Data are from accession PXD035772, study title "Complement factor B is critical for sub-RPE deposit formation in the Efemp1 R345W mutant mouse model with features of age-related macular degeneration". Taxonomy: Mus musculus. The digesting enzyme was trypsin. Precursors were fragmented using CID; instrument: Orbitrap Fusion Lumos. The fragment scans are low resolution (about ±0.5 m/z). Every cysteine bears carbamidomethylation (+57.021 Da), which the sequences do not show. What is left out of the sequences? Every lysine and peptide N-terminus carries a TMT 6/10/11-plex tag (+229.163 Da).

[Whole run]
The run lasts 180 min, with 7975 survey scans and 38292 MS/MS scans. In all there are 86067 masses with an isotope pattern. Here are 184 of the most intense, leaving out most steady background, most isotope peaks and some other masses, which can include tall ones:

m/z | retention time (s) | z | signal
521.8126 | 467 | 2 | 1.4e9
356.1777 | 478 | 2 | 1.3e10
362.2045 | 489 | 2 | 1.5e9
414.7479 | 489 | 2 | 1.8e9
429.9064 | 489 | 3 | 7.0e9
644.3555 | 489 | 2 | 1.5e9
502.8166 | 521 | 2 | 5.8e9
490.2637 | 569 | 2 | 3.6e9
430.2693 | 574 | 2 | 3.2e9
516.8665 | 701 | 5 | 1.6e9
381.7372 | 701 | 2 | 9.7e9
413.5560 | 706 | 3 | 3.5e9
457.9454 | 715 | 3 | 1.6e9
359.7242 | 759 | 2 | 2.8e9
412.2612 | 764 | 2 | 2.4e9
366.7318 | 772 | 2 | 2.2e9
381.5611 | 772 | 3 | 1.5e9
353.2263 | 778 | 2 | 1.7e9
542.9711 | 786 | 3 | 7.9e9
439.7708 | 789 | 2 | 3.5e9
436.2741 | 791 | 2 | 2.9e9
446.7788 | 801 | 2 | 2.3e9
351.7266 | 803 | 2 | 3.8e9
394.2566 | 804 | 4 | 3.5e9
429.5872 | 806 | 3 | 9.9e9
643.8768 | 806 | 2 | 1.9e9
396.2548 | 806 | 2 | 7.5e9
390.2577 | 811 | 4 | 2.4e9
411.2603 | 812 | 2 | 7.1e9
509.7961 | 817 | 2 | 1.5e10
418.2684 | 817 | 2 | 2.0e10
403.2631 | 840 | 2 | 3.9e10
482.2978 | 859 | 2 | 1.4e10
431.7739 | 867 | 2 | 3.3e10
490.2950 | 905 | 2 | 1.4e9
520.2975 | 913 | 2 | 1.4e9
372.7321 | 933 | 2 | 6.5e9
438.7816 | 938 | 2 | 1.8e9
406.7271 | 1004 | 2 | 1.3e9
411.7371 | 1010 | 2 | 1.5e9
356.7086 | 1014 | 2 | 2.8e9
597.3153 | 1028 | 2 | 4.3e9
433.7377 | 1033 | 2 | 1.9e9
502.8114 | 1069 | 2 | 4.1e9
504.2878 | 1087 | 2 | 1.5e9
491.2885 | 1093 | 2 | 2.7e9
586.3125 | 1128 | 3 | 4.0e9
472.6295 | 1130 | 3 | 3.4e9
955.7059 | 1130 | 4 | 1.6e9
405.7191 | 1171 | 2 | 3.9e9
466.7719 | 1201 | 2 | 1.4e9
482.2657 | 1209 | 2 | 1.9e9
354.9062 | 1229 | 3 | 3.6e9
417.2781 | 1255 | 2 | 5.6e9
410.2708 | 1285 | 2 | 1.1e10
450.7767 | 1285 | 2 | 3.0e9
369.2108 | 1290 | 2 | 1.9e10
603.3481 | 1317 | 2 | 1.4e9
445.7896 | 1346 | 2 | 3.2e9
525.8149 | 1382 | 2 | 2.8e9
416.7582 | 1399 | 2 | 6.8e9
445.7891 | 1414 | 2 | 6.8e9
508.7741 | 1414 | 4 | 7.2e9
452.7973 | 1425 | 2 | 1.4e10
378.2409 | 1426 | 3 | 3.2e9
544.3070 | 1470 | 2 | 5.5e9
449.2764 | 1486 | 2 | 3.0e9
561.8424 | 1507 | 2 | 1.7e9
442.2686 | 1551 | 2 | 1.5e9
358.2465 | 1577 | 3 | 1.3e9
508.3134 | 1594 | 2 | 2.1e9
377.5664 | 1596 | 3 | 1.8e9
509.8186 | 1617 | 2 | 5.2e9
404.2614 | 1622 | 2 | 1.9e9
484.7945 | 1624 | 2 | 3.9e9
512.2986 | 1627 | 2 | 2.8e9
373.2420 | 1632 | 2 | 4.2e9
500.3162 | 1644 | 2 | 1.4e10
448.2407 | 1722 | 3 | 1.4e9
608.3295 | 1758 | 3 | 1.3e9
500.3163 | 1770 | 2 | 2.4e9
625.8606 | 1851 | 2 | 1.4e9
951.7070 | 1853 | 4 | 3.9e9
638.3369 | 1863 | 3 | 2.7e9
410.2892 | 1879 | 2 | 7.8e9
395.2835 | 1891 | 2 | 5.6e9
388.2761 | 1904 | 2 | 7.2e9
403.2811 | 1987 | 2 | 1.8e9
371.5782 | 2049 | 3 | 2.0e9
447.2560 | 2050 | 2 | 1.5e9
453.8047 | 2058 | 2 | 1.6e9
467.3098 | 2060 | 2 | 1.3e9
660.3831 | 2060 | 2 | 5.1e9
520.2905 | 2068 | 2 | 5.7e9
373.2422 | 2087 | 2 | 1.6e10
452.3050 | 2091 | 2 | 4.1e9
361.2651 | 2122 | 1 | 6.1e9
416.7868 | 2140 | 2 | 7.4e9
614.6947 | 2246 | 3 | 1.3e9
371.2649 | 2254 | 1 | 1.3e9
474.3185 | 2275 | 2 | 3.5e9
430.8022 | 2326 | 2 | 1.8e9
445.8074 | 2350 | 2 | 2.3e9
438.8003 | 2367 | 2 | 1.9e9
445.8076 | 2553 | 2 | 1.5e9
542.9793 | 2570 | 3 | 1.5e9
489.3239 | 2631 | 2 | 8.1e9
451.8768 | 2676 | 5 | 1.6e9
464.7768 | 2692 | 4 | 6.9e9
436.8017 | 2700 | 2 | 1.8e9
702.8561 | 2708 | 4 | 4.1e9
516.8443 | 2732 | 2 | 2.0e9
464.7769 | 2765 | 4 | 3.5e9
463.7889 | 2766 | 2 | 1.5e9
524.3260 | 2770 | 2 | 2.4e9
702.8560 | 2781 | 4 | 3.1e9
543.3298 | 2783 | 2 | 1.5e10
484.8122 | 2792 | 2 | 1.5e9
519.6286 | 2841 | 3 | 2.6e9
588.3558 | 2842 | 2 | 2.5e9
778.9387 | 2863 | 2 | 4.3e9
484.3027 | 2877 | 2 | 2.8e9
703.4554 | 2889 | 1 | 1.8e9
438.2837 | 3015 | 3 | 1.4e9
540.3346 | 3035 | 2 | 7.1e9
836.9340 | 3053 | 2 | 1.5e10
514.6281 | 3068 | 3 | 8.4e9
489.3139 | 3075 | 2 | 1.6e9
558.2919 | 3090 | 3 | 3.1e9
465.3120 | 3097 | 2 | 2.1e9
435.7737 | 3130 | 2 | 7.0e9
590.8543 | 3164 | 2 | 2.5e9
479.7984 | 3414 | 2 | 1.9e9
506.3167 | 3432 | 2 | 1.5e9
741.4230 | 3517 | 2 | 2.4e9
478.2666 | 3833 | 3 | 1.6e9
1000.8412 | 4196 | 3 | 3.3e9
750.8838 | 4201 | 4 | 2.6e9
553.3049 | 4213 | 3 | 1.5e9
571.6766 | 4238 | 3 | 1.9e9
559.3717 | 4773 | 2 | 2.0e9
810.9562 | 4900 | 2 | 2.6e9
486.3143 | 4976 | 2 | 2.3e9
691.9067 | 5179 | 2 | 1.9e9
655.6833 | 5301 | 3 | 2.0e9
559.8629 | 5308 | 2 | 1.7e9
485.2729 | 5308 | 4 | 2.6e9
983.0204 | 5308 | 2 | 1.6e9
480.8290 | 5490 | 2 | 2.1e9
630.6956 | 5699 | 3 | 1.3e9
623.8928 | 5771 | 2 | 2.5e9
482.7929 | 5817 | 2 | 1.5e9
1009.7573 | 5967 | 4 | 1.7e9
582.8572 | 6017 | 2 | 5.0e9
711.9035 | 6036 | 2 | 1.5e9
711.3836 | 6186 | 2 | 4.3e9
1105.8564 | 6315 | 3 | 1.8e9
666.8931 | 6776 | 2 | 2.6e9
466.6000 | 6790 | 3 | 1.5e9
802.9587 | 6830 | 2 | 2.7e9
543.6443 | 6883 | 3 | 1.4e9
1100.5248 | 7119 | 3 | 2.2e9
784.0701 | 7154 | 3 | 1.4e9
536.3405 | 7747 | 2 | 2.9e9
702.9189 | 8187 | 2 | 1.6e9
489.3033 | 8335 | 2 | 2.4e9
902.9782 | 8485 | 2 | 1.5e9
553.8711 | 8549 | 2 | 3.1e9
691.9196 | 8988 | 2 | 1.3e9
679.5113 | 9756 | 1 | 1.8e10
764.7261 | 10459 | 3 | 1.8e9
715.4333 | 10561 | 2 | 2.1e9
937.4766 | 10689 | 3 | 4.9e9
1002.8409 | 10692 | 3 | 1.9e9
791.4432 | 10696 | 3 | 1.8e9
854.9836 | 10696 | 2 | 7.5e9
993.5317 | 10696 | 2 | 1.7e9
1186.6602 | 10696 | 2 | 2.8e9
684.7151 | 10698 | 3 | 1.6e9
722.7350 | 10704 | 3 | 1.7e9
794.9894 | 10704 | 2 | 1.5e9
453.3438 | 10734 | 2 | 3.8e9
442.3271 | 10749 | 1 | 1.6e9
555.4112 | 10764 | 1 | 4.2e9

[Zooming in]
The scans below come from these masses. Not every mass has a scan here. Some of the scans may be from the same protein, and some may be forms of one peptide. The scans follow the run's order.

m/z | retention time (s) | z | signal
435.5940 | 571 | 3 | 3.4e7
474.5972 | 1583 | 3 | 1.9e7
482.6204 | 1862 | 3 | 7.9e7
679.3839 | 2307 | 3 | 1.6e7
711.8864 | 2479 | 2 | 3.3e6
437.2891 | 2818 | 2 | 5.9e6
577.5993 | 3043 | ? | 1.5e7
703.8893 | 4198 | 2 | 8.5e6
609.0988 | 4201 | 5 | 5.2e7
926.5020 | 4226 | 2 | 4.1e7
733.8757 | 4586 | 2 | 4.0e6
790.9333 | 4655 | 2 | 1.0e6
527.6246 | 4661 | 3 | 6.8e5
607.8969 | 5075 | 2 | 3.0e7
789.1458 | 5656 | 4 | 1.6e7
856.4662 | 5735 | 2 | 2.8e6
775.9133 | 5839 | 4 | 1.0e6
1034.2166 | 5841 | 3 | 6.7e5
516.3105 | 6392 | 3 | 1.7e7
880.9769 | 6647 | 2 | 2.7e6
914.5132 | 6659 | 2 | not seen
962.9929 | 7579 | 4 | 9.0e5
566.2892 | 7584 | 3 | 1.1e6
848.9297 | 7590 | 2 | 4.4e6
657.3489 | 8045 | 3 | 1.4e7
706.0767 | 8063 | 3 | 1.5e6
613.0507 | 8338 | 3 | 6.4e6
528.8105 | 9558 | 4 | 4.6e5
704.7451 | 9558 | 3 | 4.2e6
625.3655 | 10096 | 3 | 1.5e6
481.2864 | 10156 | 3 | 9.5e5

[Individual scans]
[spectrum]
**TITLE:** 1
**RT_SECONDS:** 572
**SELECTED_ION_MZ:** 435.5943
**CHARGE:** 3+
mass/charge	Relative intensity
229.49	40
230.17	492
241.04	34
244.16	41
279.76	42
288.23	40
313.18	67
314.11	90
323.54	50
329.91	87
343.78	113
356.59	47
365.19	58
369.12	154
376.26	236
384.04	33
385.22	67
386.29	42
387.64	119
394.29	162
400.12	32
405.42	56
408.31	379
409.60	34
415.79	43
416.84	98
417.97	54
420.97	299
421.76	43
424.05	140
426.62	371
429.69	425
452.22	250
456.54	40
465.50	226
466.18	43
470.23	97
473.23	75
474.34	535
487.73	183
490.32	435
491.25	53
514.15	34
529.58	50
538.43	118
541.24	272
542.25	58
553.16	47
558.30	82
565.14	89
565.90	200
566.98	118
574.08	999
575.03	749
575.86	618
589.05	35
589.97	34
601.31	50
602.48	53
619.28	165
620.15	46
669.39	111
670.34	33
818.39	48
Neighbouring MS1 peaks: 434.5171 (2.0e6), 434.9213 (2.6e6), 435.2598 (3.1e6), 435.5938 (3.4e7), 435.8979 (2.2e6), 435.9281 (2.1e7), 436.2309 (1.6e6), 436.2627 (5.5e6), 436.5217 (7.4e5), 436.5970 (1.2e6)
Rank 1: RTAQENK
Reliability: almost certain, 99%
Runners-up: nothing close
Protein: Cyclin-dependent kinase inhibitor 1C (Cdkn1c, P49919)
Assignments: 343.78 = b4^2+; 376.26 = y1; 408.31 = b5^2+; 429.69 = precursor-18^3+; 465.50 = b6^2+; 470.23 = b2-17; 490.32 = y2; 491.25 = y2 13C; 541.24 = b3-17; 542.25 = b3-17 13C; 558.30 = b3; 601.31 = y3-18; 619.28 = y3; 620.15 = y3 13C; 818.39 = y5

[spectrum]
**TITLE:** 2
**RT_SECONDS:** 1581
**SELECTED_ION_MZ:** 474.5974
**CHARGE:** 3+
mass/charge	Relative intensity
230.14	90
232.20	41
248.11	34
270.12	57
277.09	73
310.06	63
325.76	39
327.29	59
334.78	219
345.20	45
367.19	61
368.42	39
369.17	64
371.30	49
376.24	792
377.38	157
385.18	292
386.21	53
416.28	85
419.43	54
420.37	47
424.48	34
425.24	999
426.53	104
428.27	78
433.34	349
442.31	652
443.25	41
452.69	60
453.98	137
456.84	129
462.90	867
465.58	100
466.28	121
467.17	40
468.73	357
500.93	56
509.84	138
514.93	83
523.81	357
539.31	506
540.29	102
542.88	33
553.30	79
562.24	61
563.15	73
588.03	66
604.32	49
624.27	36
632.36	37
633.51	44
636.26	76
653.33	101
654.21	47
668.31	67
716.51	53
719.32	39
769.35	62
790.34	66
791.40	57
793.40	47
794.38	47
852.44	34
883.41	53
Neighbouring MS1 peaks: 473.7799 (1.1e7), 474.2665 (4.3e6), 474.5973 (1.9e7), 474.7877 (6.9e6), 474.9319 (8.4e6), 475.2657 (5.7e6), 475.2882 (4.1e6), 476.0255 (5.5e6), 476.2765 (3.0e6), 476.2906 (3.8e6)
Rank 1: HVSDTNYK
Reliability: almost certain, 99%
Runners-up: nothing close
Protein: Nebulin (Neb, A0A571BF58)
Assignments: 334.78 = b4^2+; 367.19 = b1; 376.24 = y1; 377.38 = y1 13C; 385.18 = b5^2+; 433.34 = b6-18^2+; 442.31 = b6^2+; 466.28 = b2; 467.17 = b2 13C; 468.73 = precursor-18^3+; 514.93 = b7-18^2+; 523.81 = b7^2+; 539.31 = y2; 540.29 = y2 13C; 553.30 = b3; 653.33 = y3; 654.21 = y3 13C; 668.31 = b4; 769.35 = b5; 883.41 = b6

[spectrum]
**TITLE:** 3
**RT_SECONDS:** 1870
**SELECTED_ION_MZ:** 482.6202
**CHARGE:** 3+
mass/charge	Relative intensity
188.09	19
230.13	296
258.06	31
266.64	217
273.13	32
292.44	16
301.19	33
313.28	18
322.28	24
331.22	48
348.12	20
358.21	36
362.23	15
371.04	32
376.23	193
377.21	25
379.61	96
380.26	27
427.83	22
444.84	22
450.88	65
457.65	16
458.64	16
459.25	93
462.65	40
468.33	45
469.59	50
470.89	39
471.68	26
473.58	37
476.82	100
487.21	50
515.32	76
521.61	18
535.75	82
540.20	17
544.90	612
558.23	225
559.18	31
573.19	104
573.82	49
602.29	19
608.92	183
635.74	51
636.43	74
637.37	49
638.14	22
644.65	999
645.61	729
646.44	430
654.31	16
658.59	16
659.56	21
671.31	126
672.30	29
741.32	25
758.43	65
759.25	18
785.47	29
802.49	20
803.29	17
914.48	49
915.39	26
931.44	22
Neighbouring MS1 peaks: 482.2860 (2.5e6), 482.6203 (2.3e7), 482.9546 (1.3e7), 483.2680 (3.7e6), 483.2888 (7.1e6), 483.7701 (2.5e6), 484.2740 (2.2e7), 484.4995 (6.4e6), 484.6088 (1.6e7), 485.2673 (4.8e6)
Rank 1: AGEALNERK
Reliability: highly likely, 95%
Runners-up: nothing close
Protein: Nebulin (Neb, A0A571BF58)
Assignments: 266.64 = y2^2+; 273.13 = a1; 301.19 = b1; 331.22 = y3^2+; 376.23 = y1; 377.21 = y1 13C; 379.61 = y4-17^2+ or y4-18^2+; 444.84 = y5^2+; 459.25 = a3; 476.82 = precursor-18^3+; 487.21 = b3; 515.32 = y2-17; 535.75 = b8^2+ or y7-18^2+; 544.90 = y7^2+; 558.23 = b4; 559.18 = b4 13C; 573.19 = y8^2+; 671.31 = b5; 672.30 = b5 13C; 785.47 = b6; 914.48 = b7; 915.39 = b7 13C

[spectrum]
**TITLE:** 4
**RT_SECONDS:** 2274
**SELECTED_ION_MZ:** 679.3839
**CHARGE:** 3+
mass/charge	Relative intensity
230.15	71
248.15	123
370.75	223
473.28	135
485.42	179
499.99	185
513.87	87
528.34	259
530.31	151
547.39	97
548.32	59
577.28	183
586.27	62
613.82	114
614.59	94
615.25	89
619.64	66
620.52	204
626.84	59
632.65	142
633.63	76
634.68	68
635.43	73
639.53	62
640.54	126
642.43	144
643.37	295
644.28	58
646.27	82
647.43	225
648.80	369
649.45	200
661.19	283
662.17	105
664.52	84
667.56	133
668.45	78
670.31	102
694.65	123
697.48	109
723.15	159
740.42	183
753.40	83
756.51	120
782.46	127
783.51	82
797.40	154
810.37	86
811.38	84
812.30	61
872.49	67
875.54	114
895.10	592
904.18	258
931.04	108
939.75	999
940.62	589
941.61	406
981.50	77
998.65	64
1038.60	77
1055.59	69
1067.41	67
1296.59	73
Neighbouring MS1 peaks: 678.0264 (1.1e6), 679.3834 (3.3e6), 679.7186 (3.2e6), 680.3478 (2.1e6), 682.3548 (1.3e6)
Rank 1: GQAGFPGGPGSPGLPGPK
Reliability: about even, 60%
Runners-up: GQAGFPGGPGSPGPLGPK, less likely, 25%
Protein: Collagen alpha-1(IV) chain (Col4a1, P02463), if the peptide is right
Assignments, taking the likeliest candidate: 370.75 = y5^2+; 473.28 = y2; 499.99 = b9^2+; 528.34 = b10^2+; 530.31 = y3; 620.52 = b12^2+; 648.80 = b13^2+; 740.42 = y5; 782.46 = b16^2+; 797.40 = y6; 875.54 = y17^2+; 981.50 = y8; 998.65 = b9; 1038.60 = y9; 1055.59 = b10; 1296.59 = b13

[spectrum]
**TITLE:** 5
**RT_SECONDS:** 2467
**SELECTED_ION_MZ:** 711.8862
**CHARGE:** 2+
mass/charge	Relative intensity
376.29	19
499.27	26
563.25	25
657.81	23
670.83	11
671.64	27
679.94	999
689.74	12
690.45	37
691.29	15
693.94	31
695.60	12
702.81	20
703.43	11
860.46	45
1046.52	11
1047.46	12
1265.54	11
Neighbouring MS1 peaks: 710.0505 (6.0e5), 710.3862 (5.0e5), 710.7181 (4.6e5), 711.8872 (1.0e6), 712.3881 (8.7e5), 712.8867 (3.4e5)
Rank 1: M[+15.9949]ADQNLEK
Reliability: highly likely, 90%
Runners-up: nothing close
Protein: Vesicle transport protein USE1 (Use1, Q9CQ56)
Assignments: 376.29 = y1; 563.25 = b3; 691.29 = b4; 860.46 = y5; 1047.46 = b7

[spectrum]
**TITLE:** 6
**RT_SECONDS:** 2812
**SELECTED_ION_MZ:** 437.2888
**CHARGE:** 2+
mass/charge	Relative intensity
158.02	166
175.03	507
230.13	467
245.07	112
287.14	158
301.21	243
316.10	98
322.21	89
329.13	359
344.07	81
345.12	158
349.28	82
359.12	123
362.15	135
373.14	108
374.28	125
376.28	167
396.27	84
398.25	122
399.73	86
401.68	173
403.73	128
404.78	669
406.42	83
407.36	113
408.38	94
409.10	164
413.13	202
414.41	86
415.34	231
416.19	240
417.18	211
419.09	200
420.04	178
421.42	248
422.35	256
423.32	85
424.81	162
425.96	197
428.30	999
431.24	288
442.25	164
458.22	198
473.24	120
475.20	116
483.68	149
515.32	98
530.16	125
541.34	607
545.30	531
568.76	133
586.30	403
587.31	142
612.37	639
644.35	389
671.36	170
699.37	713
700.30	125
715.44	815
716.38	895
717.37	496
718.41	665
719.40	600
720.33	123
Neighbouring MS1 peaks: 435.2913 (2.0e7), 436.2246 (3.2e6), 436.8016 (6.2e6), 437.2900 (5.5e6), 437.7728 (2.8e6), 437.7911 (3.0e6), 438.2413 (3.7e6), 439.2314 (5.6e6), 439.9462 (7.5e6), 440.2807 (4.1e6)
Rank 1: no peptide assigned

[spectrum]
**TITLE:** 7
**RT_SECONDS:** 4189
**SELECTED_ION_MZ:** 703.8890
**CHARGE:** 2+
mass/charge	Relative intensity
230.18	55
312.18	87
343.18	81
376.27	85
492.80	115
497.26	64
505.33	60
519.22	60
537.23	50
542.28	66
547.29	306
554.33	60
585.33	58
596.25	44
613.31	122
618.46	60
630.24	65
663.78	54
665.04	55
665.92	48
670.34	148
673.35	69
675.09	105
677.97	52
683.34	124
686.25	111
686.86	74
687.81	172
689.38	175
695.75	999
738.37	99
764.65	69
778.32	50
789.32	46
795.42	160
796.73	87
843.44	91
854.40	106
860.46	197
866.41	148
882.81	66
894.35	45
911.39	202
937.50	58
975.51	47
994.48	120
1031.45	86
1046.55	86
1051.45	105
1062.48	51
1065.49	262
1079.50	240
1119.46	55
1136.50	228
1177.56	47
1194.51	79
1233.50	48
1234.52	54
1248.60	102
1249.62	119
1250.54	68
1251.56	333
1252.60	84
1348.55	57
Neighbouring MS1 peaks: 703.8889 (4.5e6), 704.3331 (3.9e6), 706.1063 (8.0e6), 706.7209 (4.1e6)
Against scan 5, this peptide measures about 15.99 Da lighter. Shared peaks include scan 5's y1 and y5. Shifted by that mass: that scan's b3 to 547.29, b4 to 675.09, b7 to 1031.45.
Rank 1: MADQNLEK
Reliability: almost certain, 99%
Runners-up: nothing close
Protein: Vesicle transport protein USE1 (Use1, Q9CQ56)
Assignments: 376.27 = y1; 505.33 = y2; 519.22 = a3; 547.29 = b3; 618.46 = y3; 675.09 = b4; 695.75 = precursor-17^2+; 789.32 = b5; 843.44 = y5-17; 860.46 = y5; 975.51 = y6; 1031.45 = b7; 1046.55 = y7

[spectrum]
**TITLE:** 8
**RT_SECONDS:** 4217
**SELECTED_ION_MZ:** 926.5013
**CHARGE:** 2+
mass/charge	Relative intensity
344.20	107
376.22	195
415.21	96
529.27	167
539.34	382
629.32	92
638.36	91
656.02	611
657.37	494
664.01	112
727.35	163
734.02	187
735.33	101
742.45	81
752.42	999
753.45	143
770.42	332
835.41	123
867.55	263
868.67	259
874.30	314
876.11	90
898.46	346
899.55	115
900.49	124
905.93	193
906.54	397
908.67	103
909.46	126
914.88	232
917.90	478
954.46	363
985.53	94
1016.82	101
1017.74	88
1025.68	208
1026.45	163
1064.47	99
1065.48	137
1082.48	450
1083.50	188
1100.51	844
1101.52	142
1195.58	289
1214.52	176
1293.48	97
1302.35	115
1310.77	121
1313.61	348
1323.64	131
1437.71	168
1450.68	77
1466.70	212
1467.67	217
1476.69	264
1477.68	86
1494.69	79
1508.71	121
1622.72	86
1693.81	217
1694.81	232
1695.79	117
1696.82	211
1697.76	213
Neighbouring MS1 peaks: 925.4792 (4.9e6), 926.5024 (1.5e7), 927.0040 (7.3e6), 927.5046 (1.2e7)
Rank 1: NANQIQSDNVYK
Reliability: almost certain, 99%
Runners-up: nothing close
Protein: Nebulin (Neb, A0A571BF58)
Assignments: 344.20 = b1; 376.22 = y1; 415.21 = b2; 529.27 = b3; 539.34 = y2; 629.32 = a4; 638.36 = y3; 657.37 = b4; 735.33 = y4-17; 742.45 = a5; 752.42 = y4; 770.42 = b5; 867.55 = y5; 898.46 = b6; 899.55 = b6 13C; 917.90 = precursor-18^2+; 954.46 = y6; 985.53 = b7; 1065.48 = y7-17; 1082.48 = y7; 1100.51 = b8; 1101.52 = b8 13C; 1195.58 = y8; 1214.52 = b9; 1313.61 = b10; 1323.64 = y9; 1437.71 = y10; 1476.69 = b11; 1477.68 = b11 13C; 1508.71 = y11

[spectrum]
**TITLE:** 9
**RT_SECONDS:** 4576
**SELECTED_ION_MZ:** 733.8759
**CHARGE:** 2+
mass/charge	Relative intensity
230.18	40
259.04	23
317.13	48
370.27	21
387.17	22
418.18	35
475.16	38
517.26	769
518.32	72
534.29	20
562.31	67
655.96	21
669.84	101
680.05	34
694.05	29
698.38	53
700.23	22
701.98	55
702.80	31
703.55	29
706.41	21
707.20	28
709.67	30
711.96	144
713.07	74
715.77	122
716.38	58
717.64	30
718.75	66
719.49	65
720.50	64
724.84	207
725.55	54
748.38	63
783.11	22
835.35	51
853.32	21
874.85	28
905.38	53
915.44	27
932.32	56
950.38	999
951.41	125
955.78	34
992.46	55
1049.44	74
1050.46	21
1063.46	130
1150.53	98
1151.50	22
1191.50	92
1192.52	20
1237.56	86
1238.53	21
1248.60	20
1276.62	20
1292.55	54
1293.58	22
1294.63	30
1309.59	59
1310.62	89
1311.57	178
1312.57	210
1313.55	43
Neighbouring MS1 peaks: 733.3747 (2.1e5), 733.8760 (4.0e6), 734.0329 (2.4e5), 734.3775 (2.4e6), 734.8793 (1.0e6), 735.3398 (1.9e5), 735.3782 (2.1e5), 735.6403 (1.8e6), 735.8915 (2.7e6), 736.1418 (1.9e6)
Rank 1: STGSWSDLQTR
Reliability: almost certain, 99%
Runners-up: nothing close
Protein: Complement factor B (Cfb, P04186)
Assignments: 259.04 = y2-17; 317.13 = b1; 387.17 = y3-17; 418.18 = b2; 475.16 = b3; 517.26 = y4; 518.32 = y4 13C; 534.29 = a4; 562.31 = b4; 724.84 = precursor-18^2+; 748.38 = b5; 835.35 = b6; 905.38 = y7; 932.32 = b7-18; 950.38 = b7; 951.41 = b7 13C; 992.46 = y8; 1049.44 = y9; 1050.46 = y9 13C; 1063.46 = b8; 1150.53 = y10; 1151.50 = y10 13C; 1191.50 = b9; 1192.52 = b9 13C; 1292.55 = b10; 1293.58 = b10 13C

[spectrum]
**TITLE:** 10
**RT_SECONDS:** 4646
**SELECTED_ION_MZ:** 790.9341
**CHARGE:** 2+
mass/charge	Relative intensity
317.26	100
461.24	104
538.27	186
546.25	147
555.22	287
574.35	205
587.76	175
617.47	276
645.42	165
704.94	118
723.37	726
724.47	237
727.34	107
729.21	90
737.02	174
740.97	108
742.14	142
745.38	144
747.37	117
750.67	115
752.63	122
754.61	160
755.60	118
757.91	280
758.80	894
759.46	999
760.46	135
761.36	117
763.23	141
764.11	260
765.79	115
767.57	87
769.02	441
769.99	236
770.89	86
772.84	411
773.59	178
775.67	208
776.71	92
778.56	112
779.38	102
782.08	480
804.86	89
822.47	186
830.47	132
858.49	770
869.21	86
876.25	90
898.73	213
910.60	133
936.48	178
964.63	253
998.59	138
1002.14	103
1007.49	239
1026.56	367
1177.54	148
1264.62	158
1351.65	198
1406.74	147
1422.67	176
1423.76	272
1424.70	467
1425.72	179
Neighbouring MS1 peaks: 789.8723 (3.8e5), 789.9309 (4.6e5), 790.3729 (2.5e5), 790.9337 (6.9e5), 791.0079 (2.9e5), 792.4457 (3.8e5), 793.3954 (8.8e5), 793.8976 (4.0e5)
Rank 1: SSGLANVPAPGPER
Reliability: almost certain, 99%
Runners-up: nothing close
Protein: Phakinin (Bfsp2, Q6NVD9)
Assignments: 317.26 = b1; 461.24 = b3; 538.27 = y5-17; 546.25 = a4; 555.22 = y5; 574.35 = b4; 617.47 = a5; 645.42 = b5; 723.37 = y7; 724.47 = y7 13C; 759.46 = b6; 760.46 = b6 13C; 782.08 = precursor-18^2+; 822.47 = y8; 830.47 = a7; 858.49 = b7; 936.48 = y9; 998.59 = a9; 1007.49 = y10; 1026.56 = b9; 1177.54 = y12; 1264.62 = y13; 1406.74 = b13

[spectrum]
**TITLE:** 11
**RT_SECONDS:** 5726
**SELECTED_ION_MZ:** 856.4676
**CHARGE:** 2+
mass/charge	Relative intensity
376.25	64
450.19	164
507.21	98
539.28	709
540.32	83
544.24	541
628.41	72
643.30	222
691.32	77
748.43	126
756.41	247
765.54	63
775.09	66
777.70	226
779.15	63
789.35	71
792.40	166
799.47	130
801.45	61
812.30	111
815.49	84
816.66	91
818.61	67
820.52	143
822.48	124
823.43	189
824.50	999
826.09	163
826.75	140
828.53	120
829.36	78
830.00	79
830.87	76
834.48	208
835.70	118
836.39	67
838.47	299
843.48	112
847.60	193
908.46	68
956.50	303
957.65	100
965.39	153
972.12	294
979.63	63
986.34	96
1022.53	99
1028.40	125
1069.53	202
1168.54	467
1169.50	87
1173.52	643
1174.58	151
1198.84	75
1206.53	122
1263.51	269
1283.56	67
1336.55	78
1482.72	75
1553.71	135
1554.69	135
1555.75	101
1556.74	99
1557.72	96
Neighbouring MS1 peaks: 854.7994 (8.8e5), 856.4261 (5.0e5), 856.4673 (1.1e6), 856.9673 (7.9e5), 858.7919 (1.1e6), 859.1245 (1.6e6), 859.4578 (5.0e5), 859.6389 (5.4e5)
Rank 1: AQDVISNTN[+0.9840]YK
Reliability: almost certain, 98%
Runners-up: nothing close
Protein: Nebulin (Neb, A0A571BF58)
Assignments: 376.25 = y1; 539.28 = y2; 540.32 = y2 13C; 544.24 = b3; 643.30 = b4; 756.41 = b5; 843.48 = b6; 847.60 = precursor-18^2+; 956.50 = y6; 957.65 = y6 13C; 1069.53 = y7; 1168.54 = y8; 1169.50 = y8 13C; 1173.52 = b9; 1174.58 = b9 13C; 1283.56 = y9; 1336.55 = b10

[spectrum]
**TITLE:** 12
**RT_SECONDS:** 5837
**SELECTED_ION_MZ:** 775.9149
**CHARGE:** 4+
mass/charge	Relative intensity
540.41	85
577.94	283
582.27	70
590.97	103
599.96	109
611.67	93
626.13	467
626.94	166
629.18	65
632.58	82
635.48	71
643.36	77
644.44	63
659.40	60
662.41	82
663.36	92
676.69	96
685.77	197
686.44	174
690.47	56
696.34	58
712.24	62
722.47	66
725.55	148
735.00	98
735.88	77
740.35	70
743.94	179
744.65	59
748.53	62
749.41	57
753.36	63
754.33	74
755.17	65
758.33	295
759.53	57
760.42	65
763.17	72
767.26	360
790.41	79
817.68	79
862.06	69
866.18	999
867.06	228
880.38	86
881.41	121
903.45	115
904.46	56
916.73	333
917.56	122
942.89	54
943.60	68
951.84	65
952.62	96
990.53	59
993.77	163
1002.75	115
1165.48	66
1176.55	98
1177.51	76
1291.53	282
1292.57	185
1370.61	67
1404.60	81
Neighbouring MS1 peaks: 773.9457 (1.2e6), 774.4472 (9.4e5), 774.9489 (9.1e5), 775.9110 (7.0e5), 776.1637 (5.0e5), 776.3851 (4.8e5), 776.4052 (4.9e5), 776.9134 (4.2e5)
Rank 1: TSDYGQSETATPALAQPQPAKPVER
Reliability: highly likely, 90%
Runners-up: nothing close
Protein: Nebulin (Neb, A0A571BF58)
Assignments: 599.96 = b9^2+; 611.67 = y15^3+; 626.13 = y9^2+; 696.34 = b4; 725.55 = y11^2+ or b12-18^2+; 753.36 = b5; 862.06 = b15^2+; 866.18 = y14^2+; 881.41 = b6; 916.73 = y15^2+; 993.77 = y17-18^2+; 1002.75 = y17^2+; 1370.61 = b11

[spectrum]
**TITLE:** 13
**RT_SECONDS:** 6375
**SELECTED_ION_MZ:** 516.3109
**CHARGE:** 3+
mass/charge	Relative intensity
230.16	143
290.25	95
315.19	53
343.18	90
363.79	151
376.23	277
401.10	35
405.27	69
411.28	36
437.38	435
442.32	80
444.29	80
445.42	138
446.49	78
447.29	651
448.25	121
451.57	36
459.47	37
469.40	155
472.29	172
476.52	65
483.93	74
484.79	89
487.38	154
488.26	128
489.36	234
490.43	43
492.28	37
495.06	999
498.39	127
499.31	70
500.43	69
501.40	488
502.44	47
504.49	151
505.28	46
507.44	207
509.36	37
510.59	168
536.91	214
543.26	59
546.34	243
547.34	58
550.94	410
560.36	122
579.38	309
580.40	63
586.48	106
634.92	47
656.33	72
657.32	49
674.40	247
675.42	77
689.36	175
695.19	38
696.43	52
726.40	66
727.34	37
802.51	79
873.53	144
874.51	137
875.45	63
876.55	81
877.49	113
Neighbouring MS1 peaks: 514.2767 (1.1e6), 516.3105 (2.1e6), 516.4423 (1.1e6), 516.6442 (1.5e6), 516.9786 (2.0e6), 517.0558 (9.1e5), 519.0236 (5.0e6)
Rank 1: LVHFM[+15.9949]QVAK
Reliability: almost certain, 99%
Runners-up: nothing close
Protein: Nebulin (Neb, A0A571BF58)
Assignments: 290.25 = b3^2+; 315.19 = a1; 343.18 = b1; 363.79 = b4^2+; 376.23 = y1; 411.28 = y5^2+; 437.38 = b5^2+; 442.32 = b2; 447.29 = y2; 448.25 = y2 13C; 484.79 = y6^2+; 501.40 = b6^2+; 510.59 = precursor-18^3+; 546.34 = y3; 547.34 = y3 13C; 550.94 = b7^2+; 579.38 = b3; 580.40 = b3 13C; 586.48 = b8^2+; 674.40 = y4; 675.42 = y4 13C; 726.40 = b4; 727.34 = b4 13C; 873.53 = b5

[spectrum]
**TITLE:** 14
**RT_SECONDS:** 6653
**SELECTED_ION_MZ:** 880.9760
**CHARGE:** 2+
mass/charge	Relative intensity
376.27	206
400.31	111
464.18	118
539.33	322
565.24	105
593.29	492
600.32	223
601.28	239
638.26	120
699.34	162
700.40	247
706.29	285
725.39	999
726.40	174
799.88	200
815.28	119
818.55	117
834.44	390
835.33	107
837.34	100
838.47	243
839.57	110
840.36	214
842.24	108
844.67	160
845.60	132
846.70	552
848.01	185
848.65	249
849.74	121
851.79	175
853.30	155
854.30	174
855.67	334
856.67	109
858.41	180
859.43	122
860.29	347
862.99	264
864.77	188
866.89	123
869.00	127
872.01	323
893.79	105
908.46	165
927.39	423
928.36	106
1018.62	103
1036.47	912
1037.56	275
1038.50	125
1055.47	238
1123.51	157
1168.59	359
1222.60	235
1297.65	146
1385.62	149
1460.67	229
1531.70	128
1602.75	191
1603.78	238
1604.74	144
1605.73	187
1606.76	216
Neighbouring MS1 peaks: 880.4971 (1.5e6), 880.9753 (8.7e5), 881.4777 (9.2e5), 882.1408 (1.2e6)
Rank 1: AYELQSDSVYK
Reliability: almost certain, 99%
Runners-up: nothing close
Protein: Nebulin (Neb, A0A571BF58)
Assignments: 376.27 = y1; 464.18 = b2; 539.33 = y2; 565.24 = a3; 593.29 = b3; 638.26 = y3; 706.29 = b4; 725.39 = y4; 726.40 = y4 13C; 834.44 = b5; 835.33 = b5 13C; 840.36 = y5; 872.01 = precursor-18^2+; 927.39 = y6; 928.36 = y6 13C; 1036.47 = b7; 1037.56 = b7 13C; 1055.47 = y7; 1123.51 = b8; 1168.59 = y8; 1222.60 = b9; 1297.65 = y9; 1385.62 = b10; 1460.67 = y10

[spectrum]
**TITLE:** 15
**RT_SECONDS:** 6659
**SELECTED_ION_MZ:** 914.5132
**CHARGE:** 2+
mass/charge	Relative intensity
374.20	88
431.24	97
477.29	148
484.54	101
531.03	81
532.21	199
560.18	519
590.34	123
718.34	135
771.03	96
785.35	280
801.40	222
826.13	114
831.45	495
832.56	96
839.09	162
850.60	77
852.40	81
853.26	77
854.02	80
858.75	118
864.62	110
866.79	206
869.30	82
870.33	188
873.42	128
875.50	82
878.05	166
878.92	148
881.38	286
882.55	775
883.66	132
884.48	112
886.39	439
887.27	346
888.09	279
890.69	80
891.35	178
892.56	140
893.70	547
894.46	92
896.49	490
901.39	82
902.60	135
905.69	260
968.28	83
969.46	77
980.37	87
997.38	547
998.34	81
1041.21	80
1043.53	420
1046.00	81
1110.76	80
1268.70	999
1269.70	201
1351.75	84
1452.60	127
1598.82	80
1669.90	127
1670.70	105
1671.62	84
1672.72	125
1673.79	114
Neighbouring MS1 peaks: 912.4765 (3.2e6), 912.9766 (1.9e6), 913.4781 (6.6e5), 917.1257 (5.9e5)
Rank 1: GSGEPQPDLQLTK
Reliability: almost certain, 99%
Runners-up: nothing close
Protein: BRD4-interacting chromatin-remodeling complex-associated protein-like (Bicral, Q8CHH5)
Assignments: 374.20 = b2; 431.24 = b3; 477.29 = y2; 532.21 = a4; 560.18 = b4; 590.34 = y3; 718.34 = y4; 785.35 = b6; 831.45 = y5; 832.56 = y5 13C; 882.55 = b7; 883.66 = b7 13C; 905.69 = precursor-18^2+; 980.37 = b8-17; 997.38 = b8; 998.34 = b8 13C; 1043.53 = y7; 1268.70 = y9; 1269.70 = y9 13C; 1351.75 = b11; 1452.60 = b12

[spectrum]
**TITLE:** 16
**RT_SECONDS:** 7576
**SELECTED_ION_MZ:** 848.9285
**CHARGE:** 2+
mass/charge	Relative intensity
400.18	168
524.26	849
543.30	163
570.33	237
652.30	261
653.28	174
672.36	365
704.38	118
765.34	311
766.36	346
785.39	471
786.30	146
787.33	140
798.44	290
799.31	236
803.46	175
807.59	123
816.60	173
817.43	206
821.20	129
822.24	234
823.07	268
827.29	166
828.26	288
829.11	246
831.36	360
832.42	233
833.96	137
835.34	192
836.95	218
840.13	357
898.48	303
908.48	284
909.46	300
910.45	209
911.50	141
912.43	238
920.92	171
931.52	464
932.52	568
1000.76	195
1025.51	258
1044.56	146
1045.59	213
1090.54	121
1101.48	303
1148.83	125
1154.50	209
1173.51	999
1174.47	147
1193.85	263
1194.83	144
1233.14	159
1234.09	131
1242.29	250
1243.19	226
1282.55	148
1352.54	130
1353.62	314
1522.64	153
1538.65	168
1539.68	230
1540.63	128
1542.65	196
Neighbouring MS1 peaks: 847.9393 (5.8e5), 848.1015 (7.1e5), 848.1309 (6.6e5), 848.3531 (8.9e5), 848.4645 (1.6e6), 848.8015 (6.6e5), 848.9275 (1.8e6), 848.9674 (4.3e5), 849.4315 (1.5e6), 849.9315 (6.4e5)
Rank 1: NAQEILCDSVYR
Reliability: almost certain, 99%
Runners-up: nothing close
Protein: Nebulin (Neb, A0A571BF58)
Assignments: 400.18 = y6^2+; 524.26 = y4; 543.30 = b3; 672.36 = b4; 785.39 = b5; 786.30 = b5 13C; 799.31 = y6; 840.13 = precursor-18^2+; 898.48 = b6; 912.43 = y7; 1025.51 = y8; 1154.50 = y9; 1173.51 = b8; 1174.47 = b8 13C; 1282.55 = y10; 1353.62 = y11; 1522.64 = b11

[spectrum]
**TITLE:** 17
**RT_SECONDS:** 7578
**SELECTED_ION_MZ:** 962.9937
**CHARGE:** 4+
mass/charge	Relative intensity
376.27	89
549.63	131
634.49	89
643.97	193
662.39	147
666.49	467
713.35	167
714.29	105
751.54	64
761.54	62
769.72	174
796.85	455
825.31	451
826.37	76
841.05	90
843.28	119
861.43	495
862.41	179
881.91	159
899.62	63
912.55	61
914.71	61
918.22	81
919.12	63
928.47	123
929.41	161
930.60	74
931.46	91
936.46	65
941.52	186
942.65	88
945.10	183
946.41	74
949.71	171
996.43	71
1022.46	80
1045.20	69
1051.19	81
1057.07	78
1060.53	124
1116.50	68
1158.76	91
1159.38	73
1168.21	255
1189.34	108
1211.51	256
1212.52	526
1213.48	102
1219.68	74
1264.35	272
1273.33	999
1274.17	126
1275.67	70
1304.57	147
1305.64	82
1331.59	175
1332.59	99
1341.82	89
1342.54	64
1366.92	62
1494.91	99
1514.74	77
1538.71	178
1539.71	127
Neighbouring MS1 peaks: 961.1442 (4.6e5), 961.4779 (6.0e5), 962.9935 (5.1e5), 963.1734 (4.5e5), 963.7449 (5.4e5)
Rank 1: M[+15.9949]EQVQPSASTPIPESSETSQTINTTPTVNTAK
Reliability: highly likely, 90%
Runners-up: nothing close
Protein: Placenta-expressed transcript 1 protein (Plet1, Q8VEN2)
Assignments: 376.27 = y1; 634.49 = b3; 662.39 = y4; 761.54 = y5; 861.43 = b5; 941.52 = y7-18 or b6-17; 1022.46 = b17^2+; 1060.53 = y8; 1168.21 = y20^2+; 1264.35 = y22-18^2+; 1273.33 = y22^2+; 1275.67 = y10; 1304.57 = b10; 1305.64 = b10 13C; 1494.91 = y27^2+; 1514.74 = b12

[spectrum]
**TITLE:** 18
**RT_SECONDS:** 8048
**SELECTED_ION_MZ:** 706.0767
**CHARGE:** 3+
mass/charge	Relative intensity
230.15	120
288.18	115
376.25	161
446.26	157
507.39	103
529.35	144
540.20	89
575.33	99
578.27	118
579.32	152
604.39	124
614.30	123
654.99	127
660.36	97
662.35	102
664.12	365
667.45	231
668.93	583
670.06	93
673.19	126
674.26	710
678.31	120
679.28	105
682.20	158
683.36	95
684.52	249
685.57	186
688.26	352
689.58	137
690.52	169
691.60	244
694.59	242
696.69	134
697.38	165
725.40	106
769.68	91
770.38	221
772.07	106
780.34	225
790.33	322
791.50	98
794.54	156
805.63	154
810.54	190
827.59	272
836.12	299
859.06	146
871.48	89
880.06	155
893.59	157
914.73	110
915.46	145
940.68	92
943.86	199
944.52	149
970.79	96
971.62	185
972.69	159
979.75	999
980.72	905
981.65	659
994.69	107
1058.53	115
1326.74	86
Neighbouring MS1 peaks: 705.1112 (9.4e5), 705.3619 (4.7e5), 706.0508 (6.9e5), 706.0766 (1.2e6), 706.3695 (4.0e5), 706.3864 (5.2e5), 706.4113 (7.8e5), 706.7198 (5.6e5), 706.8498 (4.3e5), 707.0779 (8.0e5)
Rank 1: TDESQPW[+3.9949]VLPVVRK
Reliability: highly likely, 85%
Runners-up: nothing close
Protein: Aspartate aminotransferase, cytoplasmic (Got1, P05201)
Assignments: 376.25 = y1; 446.26 = b2; 575.33 = b3; 614.30 = y3-17; 662.35 = b4; 664.12 = y9^2+; 790.33 = b5; 791.50 = b5 13C; 810.54 = y5-17; 827.59 = y5; 836.12 = y12^2+; 871.48 = b13^2+; 893.59 = y13^2+; 940.68 = y6; 1326.74 = y9

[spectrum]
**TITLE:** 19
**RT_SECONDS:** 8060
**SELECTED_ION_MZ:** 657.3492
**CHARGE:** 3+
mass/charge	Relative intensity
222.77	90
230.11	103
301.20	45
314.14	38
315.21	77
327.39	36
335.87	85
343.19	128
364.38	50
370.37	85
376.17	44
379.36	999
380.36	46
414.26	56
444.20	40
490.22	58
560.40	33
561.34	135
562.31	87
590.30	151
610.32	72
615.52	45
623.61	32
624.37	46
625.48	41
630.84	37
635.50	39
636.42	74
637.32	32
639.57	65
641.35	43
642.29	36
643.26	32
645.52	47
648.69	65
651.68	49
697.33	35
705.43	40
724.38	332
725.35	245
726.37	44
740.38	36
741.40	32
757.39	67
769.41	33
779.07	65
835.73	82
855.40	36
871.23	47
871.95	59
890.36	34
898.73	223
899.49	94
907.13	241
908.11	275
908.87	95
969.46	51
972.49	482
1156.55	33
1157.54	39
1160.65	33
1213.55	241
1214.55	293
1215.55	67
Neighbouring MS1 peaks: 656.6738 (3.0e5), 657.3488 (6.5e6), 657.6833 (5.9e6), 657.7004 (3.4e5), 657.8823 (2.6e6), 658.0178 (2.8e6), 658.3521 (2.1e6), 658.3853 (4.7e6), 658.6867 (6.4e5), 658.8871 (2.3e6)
Rank 1: ALFYPYNDSPELRR
Reliability: almost certain, 99%
Runners-up: nothing close
Protein: Nebulin (Neb, A0A571BF58)
Assignments: 222.77 = y3^2+; 301.20 = b1; 314.14 = y2-17; 335.87 = y5^2+; 379.36 = y6^2+; 414.26 = b2; 444.20 = y3; 561.34 = b3; 705.43 = y11^2+; 724.38 = b4; 740.38 = y6-17; 757.39 = y6; 779.07 = y12^2+; 835.73 = y13^2+; 898.73 = b13^2+; 1213.55 = b8

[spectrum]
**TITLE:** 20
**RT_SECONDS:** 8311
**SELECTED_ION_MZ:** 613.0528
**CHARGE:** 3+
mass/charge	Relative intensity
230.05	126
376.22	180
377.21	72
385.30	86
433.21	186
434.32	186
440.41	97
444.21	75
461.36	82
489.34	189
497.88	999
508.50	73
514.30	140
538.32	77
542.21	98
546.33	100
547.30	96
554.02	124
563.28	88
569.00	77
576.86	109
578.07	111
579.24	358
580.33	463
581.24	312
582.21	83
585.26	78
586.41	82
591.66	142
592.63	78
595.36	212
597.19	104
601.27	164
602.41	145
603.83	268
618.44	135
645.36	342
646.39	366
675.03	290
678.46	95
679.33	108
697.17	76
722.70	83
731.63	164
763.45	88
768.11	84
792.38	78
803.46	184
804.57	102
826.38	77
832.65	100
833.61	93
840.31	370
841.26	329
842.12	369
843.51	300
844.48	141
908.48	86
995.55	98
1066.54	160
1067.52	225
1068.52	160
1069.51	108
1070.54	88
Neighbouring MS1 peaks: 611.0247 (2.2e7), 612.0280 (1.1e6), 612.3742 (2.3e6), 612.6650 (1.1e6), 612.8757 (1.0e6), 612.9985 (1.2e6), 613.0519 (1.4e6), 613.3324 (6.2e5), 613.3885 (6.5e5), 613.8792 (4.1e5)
Rank 1: YKEDLQILK
Reliability: almost certain, 99%
Runners-up: nothing close
Protein: Nebulin (Neb, A0A571BF58)
Assignments: 376.22 = y1; 440.41 = b3^2+; 489.34 = y2; 497.88 = b4^2+; 585.26 = y3-17; 618.44 = b6^2+; 675.03 = b7^2+; 731.63 = b8^2+; 826.38 = y5-17; 843.51 = y5; 844.48 = y5 13C

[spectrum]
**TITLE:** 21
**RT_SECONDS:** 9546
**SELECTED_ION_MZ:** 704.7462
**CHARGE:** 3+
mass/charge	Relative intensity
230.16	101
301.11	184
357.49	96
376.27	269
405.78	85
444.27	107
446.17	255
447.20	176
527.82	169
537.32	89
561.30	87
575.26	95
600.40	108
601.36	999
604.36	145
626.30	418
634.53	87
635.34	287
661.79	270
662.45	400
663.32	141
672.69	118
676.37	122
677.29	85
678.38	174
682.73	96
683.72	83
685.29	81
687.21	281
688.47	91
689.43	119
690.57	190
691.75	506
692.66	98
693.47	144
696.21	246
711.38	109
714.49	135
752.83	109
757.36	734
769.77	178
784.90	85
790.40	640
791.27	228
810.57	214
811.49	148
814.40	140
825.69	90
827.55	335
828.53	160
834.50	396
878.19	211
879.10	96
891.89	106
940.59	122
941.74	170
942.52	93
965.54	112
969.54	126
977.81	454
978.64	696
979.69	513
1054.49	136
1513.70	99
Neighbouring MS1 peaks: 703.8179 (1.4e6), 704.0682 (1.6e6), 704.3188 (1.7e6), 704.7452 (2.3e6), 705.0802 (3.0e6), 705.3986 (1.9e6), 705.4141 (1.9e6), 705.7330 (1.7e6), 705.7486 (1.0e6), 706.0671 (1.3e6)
Compared with scan 18, this peptide measures about 3.99 Da lighter. The peaks in common include scan 18's b2, b3, b5, y1, y5 and y6. Shifted by that mass, divided by the ion's charge: that scan's y9^2+ to 661.79, y13^2+ to 891.89.
Rank 1: TDESQPWVLPVVRK
Reliability: almost certain, 99%
Runners-up: nothing close
Protein: Aspartate aminotransferase, cytoplasmic (Got1, P05201)
Assignments: 376.27 = y1; 446.17 = b2; 537.32 = b7^2+; 575.26 = b3; 634.53 = b9-18^2+; 661.79 = y9^2+; 691.75 = b10^2+; 769.77 = y11^2+; 790.40 = b5; 791.27 = b5 13C; 810.57 = y5-17; 827.55 = y5; 828.53 = y5 13C; 891.89 = y13^2+; 940.59 = y6

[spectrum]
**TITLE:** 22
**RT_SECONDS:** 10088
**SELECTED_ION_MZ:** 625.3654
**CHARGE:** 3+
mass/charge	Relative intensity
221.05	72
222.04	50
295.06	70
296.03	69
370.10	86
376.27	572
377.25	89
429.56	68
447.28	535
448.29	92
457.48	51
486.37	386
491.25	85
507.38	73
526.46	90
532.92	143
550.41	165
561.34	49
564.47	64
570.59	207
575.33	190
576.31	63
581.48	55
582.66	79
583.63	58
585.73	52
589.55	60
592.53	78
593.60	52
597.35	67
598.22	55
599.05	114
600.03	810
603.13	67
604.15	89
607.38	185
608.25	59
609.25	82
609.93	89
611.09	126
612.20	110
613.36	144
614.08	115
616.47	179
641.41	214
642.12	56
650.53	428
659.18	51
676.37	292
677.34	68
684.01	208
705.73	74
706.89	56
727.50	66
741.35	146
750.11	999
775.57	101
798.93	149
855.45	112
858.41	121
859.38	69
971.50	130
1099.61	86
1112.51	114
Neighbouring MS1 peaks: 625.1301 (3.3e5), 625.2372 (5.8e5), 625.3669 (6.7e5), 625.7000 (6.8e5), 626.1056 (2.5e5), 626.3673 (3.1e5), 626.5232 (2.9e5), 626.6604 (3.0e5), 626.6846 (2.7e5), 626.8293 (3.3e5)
Rank 1: TAPLDMIQVTQAK
Reliability: almost certain, 99%
Runners-up: nothing close
Protein: Nebulin (Neb, A0A571BF58)
Assignments: 376.27 = y1; 377.25 = y1 13C; 447.28 = y2; 448.29 = y2 13C; 486.37 = b7^2+; 550.41 = b8^2+; 575.33 = y3; 576.31 = y3 13C; 600.03 = b9^2+; 641.41 = b10-18^2+; 650.53 = b10^2+; 676.37 = y4; 677.34 = y4 13C; 727.50 = b5; 750.11 = b12^2+; 775.57 = y5; 858.41 = b6; 859.38 = b6 13C; 971.50 = b7; 1099.61 = b8

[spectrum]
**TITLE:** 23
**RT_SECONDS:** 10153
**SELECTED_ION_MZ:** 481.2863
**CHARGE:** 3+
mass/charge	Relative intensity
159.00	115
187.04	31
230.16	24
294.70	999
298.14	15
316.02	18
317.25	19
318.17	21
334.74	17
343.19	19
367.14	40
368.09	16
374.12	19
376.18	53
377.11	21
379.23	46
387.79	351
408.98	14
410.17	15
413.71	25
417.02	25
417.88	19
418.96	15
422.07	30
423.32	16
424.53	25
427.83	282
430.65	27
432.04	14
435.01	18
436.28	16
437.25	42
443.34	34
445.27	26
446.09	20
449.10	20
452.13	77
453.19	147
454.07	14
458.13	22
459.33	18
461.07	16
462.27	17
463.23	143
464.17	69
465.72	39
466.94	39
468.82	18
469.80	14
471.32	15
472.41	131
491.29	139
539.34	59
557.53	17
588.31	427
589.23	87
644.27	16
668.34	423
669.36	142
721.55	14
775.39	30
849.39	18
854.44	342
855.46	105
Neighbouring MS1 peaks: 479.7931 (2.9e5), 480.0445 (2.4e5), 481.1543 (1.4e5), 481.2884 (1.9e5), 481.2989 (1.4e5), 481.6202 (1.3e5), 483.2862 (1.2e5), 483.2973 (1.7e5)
Rank 1: LPVEWPDK
Reliability: almost certain, 99%
Runners-up: nothing close
Protein: Prostaglandin reductase 1 (Ptgr1, Q91YR9)
Assignments: 159.00 = imm(W); 294.70 = y3^2+; 376.18 = y1; 387.79 = y4^2+; 427.83 = b5^2+; 443.34 = y5-18^2+; 452.13 = y5^2+; 491.29 = y2; 539.34 = b3; 588.31 = y3; 589.23 = y3 13C; 668.34 = b4; 669.36 = b4 13C; 854.44 = b5; 855.46 = b5 13C

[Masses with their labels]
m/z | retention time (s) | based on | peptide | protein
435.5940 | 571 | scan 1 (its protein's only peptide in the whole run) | RTAQENK | Cdkn1c (rests on one peptide)
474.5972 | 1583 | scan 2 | HVSDTNYK | Neb
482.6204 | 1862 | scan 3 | AGEALNERK | Neb
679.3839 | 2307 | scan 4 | GQAGFPGGPGSPGLPGPK (uncertain) | Col4a1, if the peptide is right
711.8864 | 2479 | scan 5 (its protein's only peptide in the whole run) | M[+15.9949]ADQNLEK | Use1 (rests on one peptide)
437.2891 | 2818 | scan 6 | unknown | -
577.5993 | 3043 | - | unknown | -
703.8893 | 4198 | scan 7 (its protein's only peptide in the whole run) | MADQNLEK | Use1 (rests on one peptide)
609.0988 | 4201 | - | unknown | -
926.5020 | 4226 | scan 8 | NANQIQSDNVYK | Neb
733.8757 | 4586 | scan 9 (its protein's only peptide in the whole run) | STGSWSDLQTR | Cfb (rests on one peptide)
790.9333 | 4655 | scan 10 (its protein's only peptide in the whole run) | SSGLANVPAPGPER | Bfsp2 (rests on one peptide)
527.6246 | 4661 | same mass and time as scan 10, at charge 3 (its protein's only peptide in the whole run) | SSGLANVPAPGPER | Bfsp2 (rests on one peptide)
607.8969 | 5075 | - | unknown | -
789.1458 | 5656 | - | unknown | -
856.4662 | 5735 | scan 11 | AQDVISNTN[+0.9840]YK | Neb
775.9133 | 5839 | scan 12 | TSDYGQSETATPALAQPQPAKPVER | Neb
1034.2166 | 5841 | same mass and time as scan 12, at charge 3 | TSDYGQSETATPALAQPQPAKPVER | Neb
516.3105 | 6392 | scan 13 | LVHFM[+15.9949]QVAK | Neb
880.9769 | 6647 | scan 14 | AYELQSDSVYK | Neb
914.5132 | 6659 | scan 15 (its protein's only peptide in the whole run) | GSGEPQPDLQLTK | Bicral (rests on one peptide)
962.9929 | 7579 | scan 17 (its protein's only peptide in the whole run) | M[+15.9949]EQVQPSASTPIPESSETSQTINTTPTVNTAK | Plet1 (rests on one peptide)
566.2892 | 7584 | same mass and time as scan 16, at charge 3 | NAQEILCDSVYR | Neb
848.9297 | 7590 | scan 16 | NAQEILCDSVYR | Neb
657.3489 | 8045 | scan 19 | ALFYPYNDSPELRR | Neb
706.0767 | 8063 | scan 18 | TDESQPW[+3.9949]VLPVVRK | Got1
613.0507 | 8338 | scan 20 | YKEDLQILK | Neb
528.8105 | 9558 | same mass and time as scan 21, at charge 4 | TDESQPWVLPVVRK | Got1
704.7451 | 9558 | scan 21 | TDESQPWVLPVVRK | Got1
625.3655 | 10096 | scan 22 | TAPLDMIQVTQAK | Neb
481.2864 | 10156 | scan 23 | LPVEWPDK | Ptgr1

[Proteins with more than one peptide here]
- Scans 2, 3, 8, 11, 12, 13, 14, 16, 19, 20 and 22: 11 peptides of Nebulin (Neb, A0A571BF58). These scans cover residues 39-63, 211-224, 889-901, 1147-1157, 1421-1432, 1458-1466, 1838-1846, 4099-4109, 4619-4630, 5815-5823 and 6442-6449 of its 7523 residues.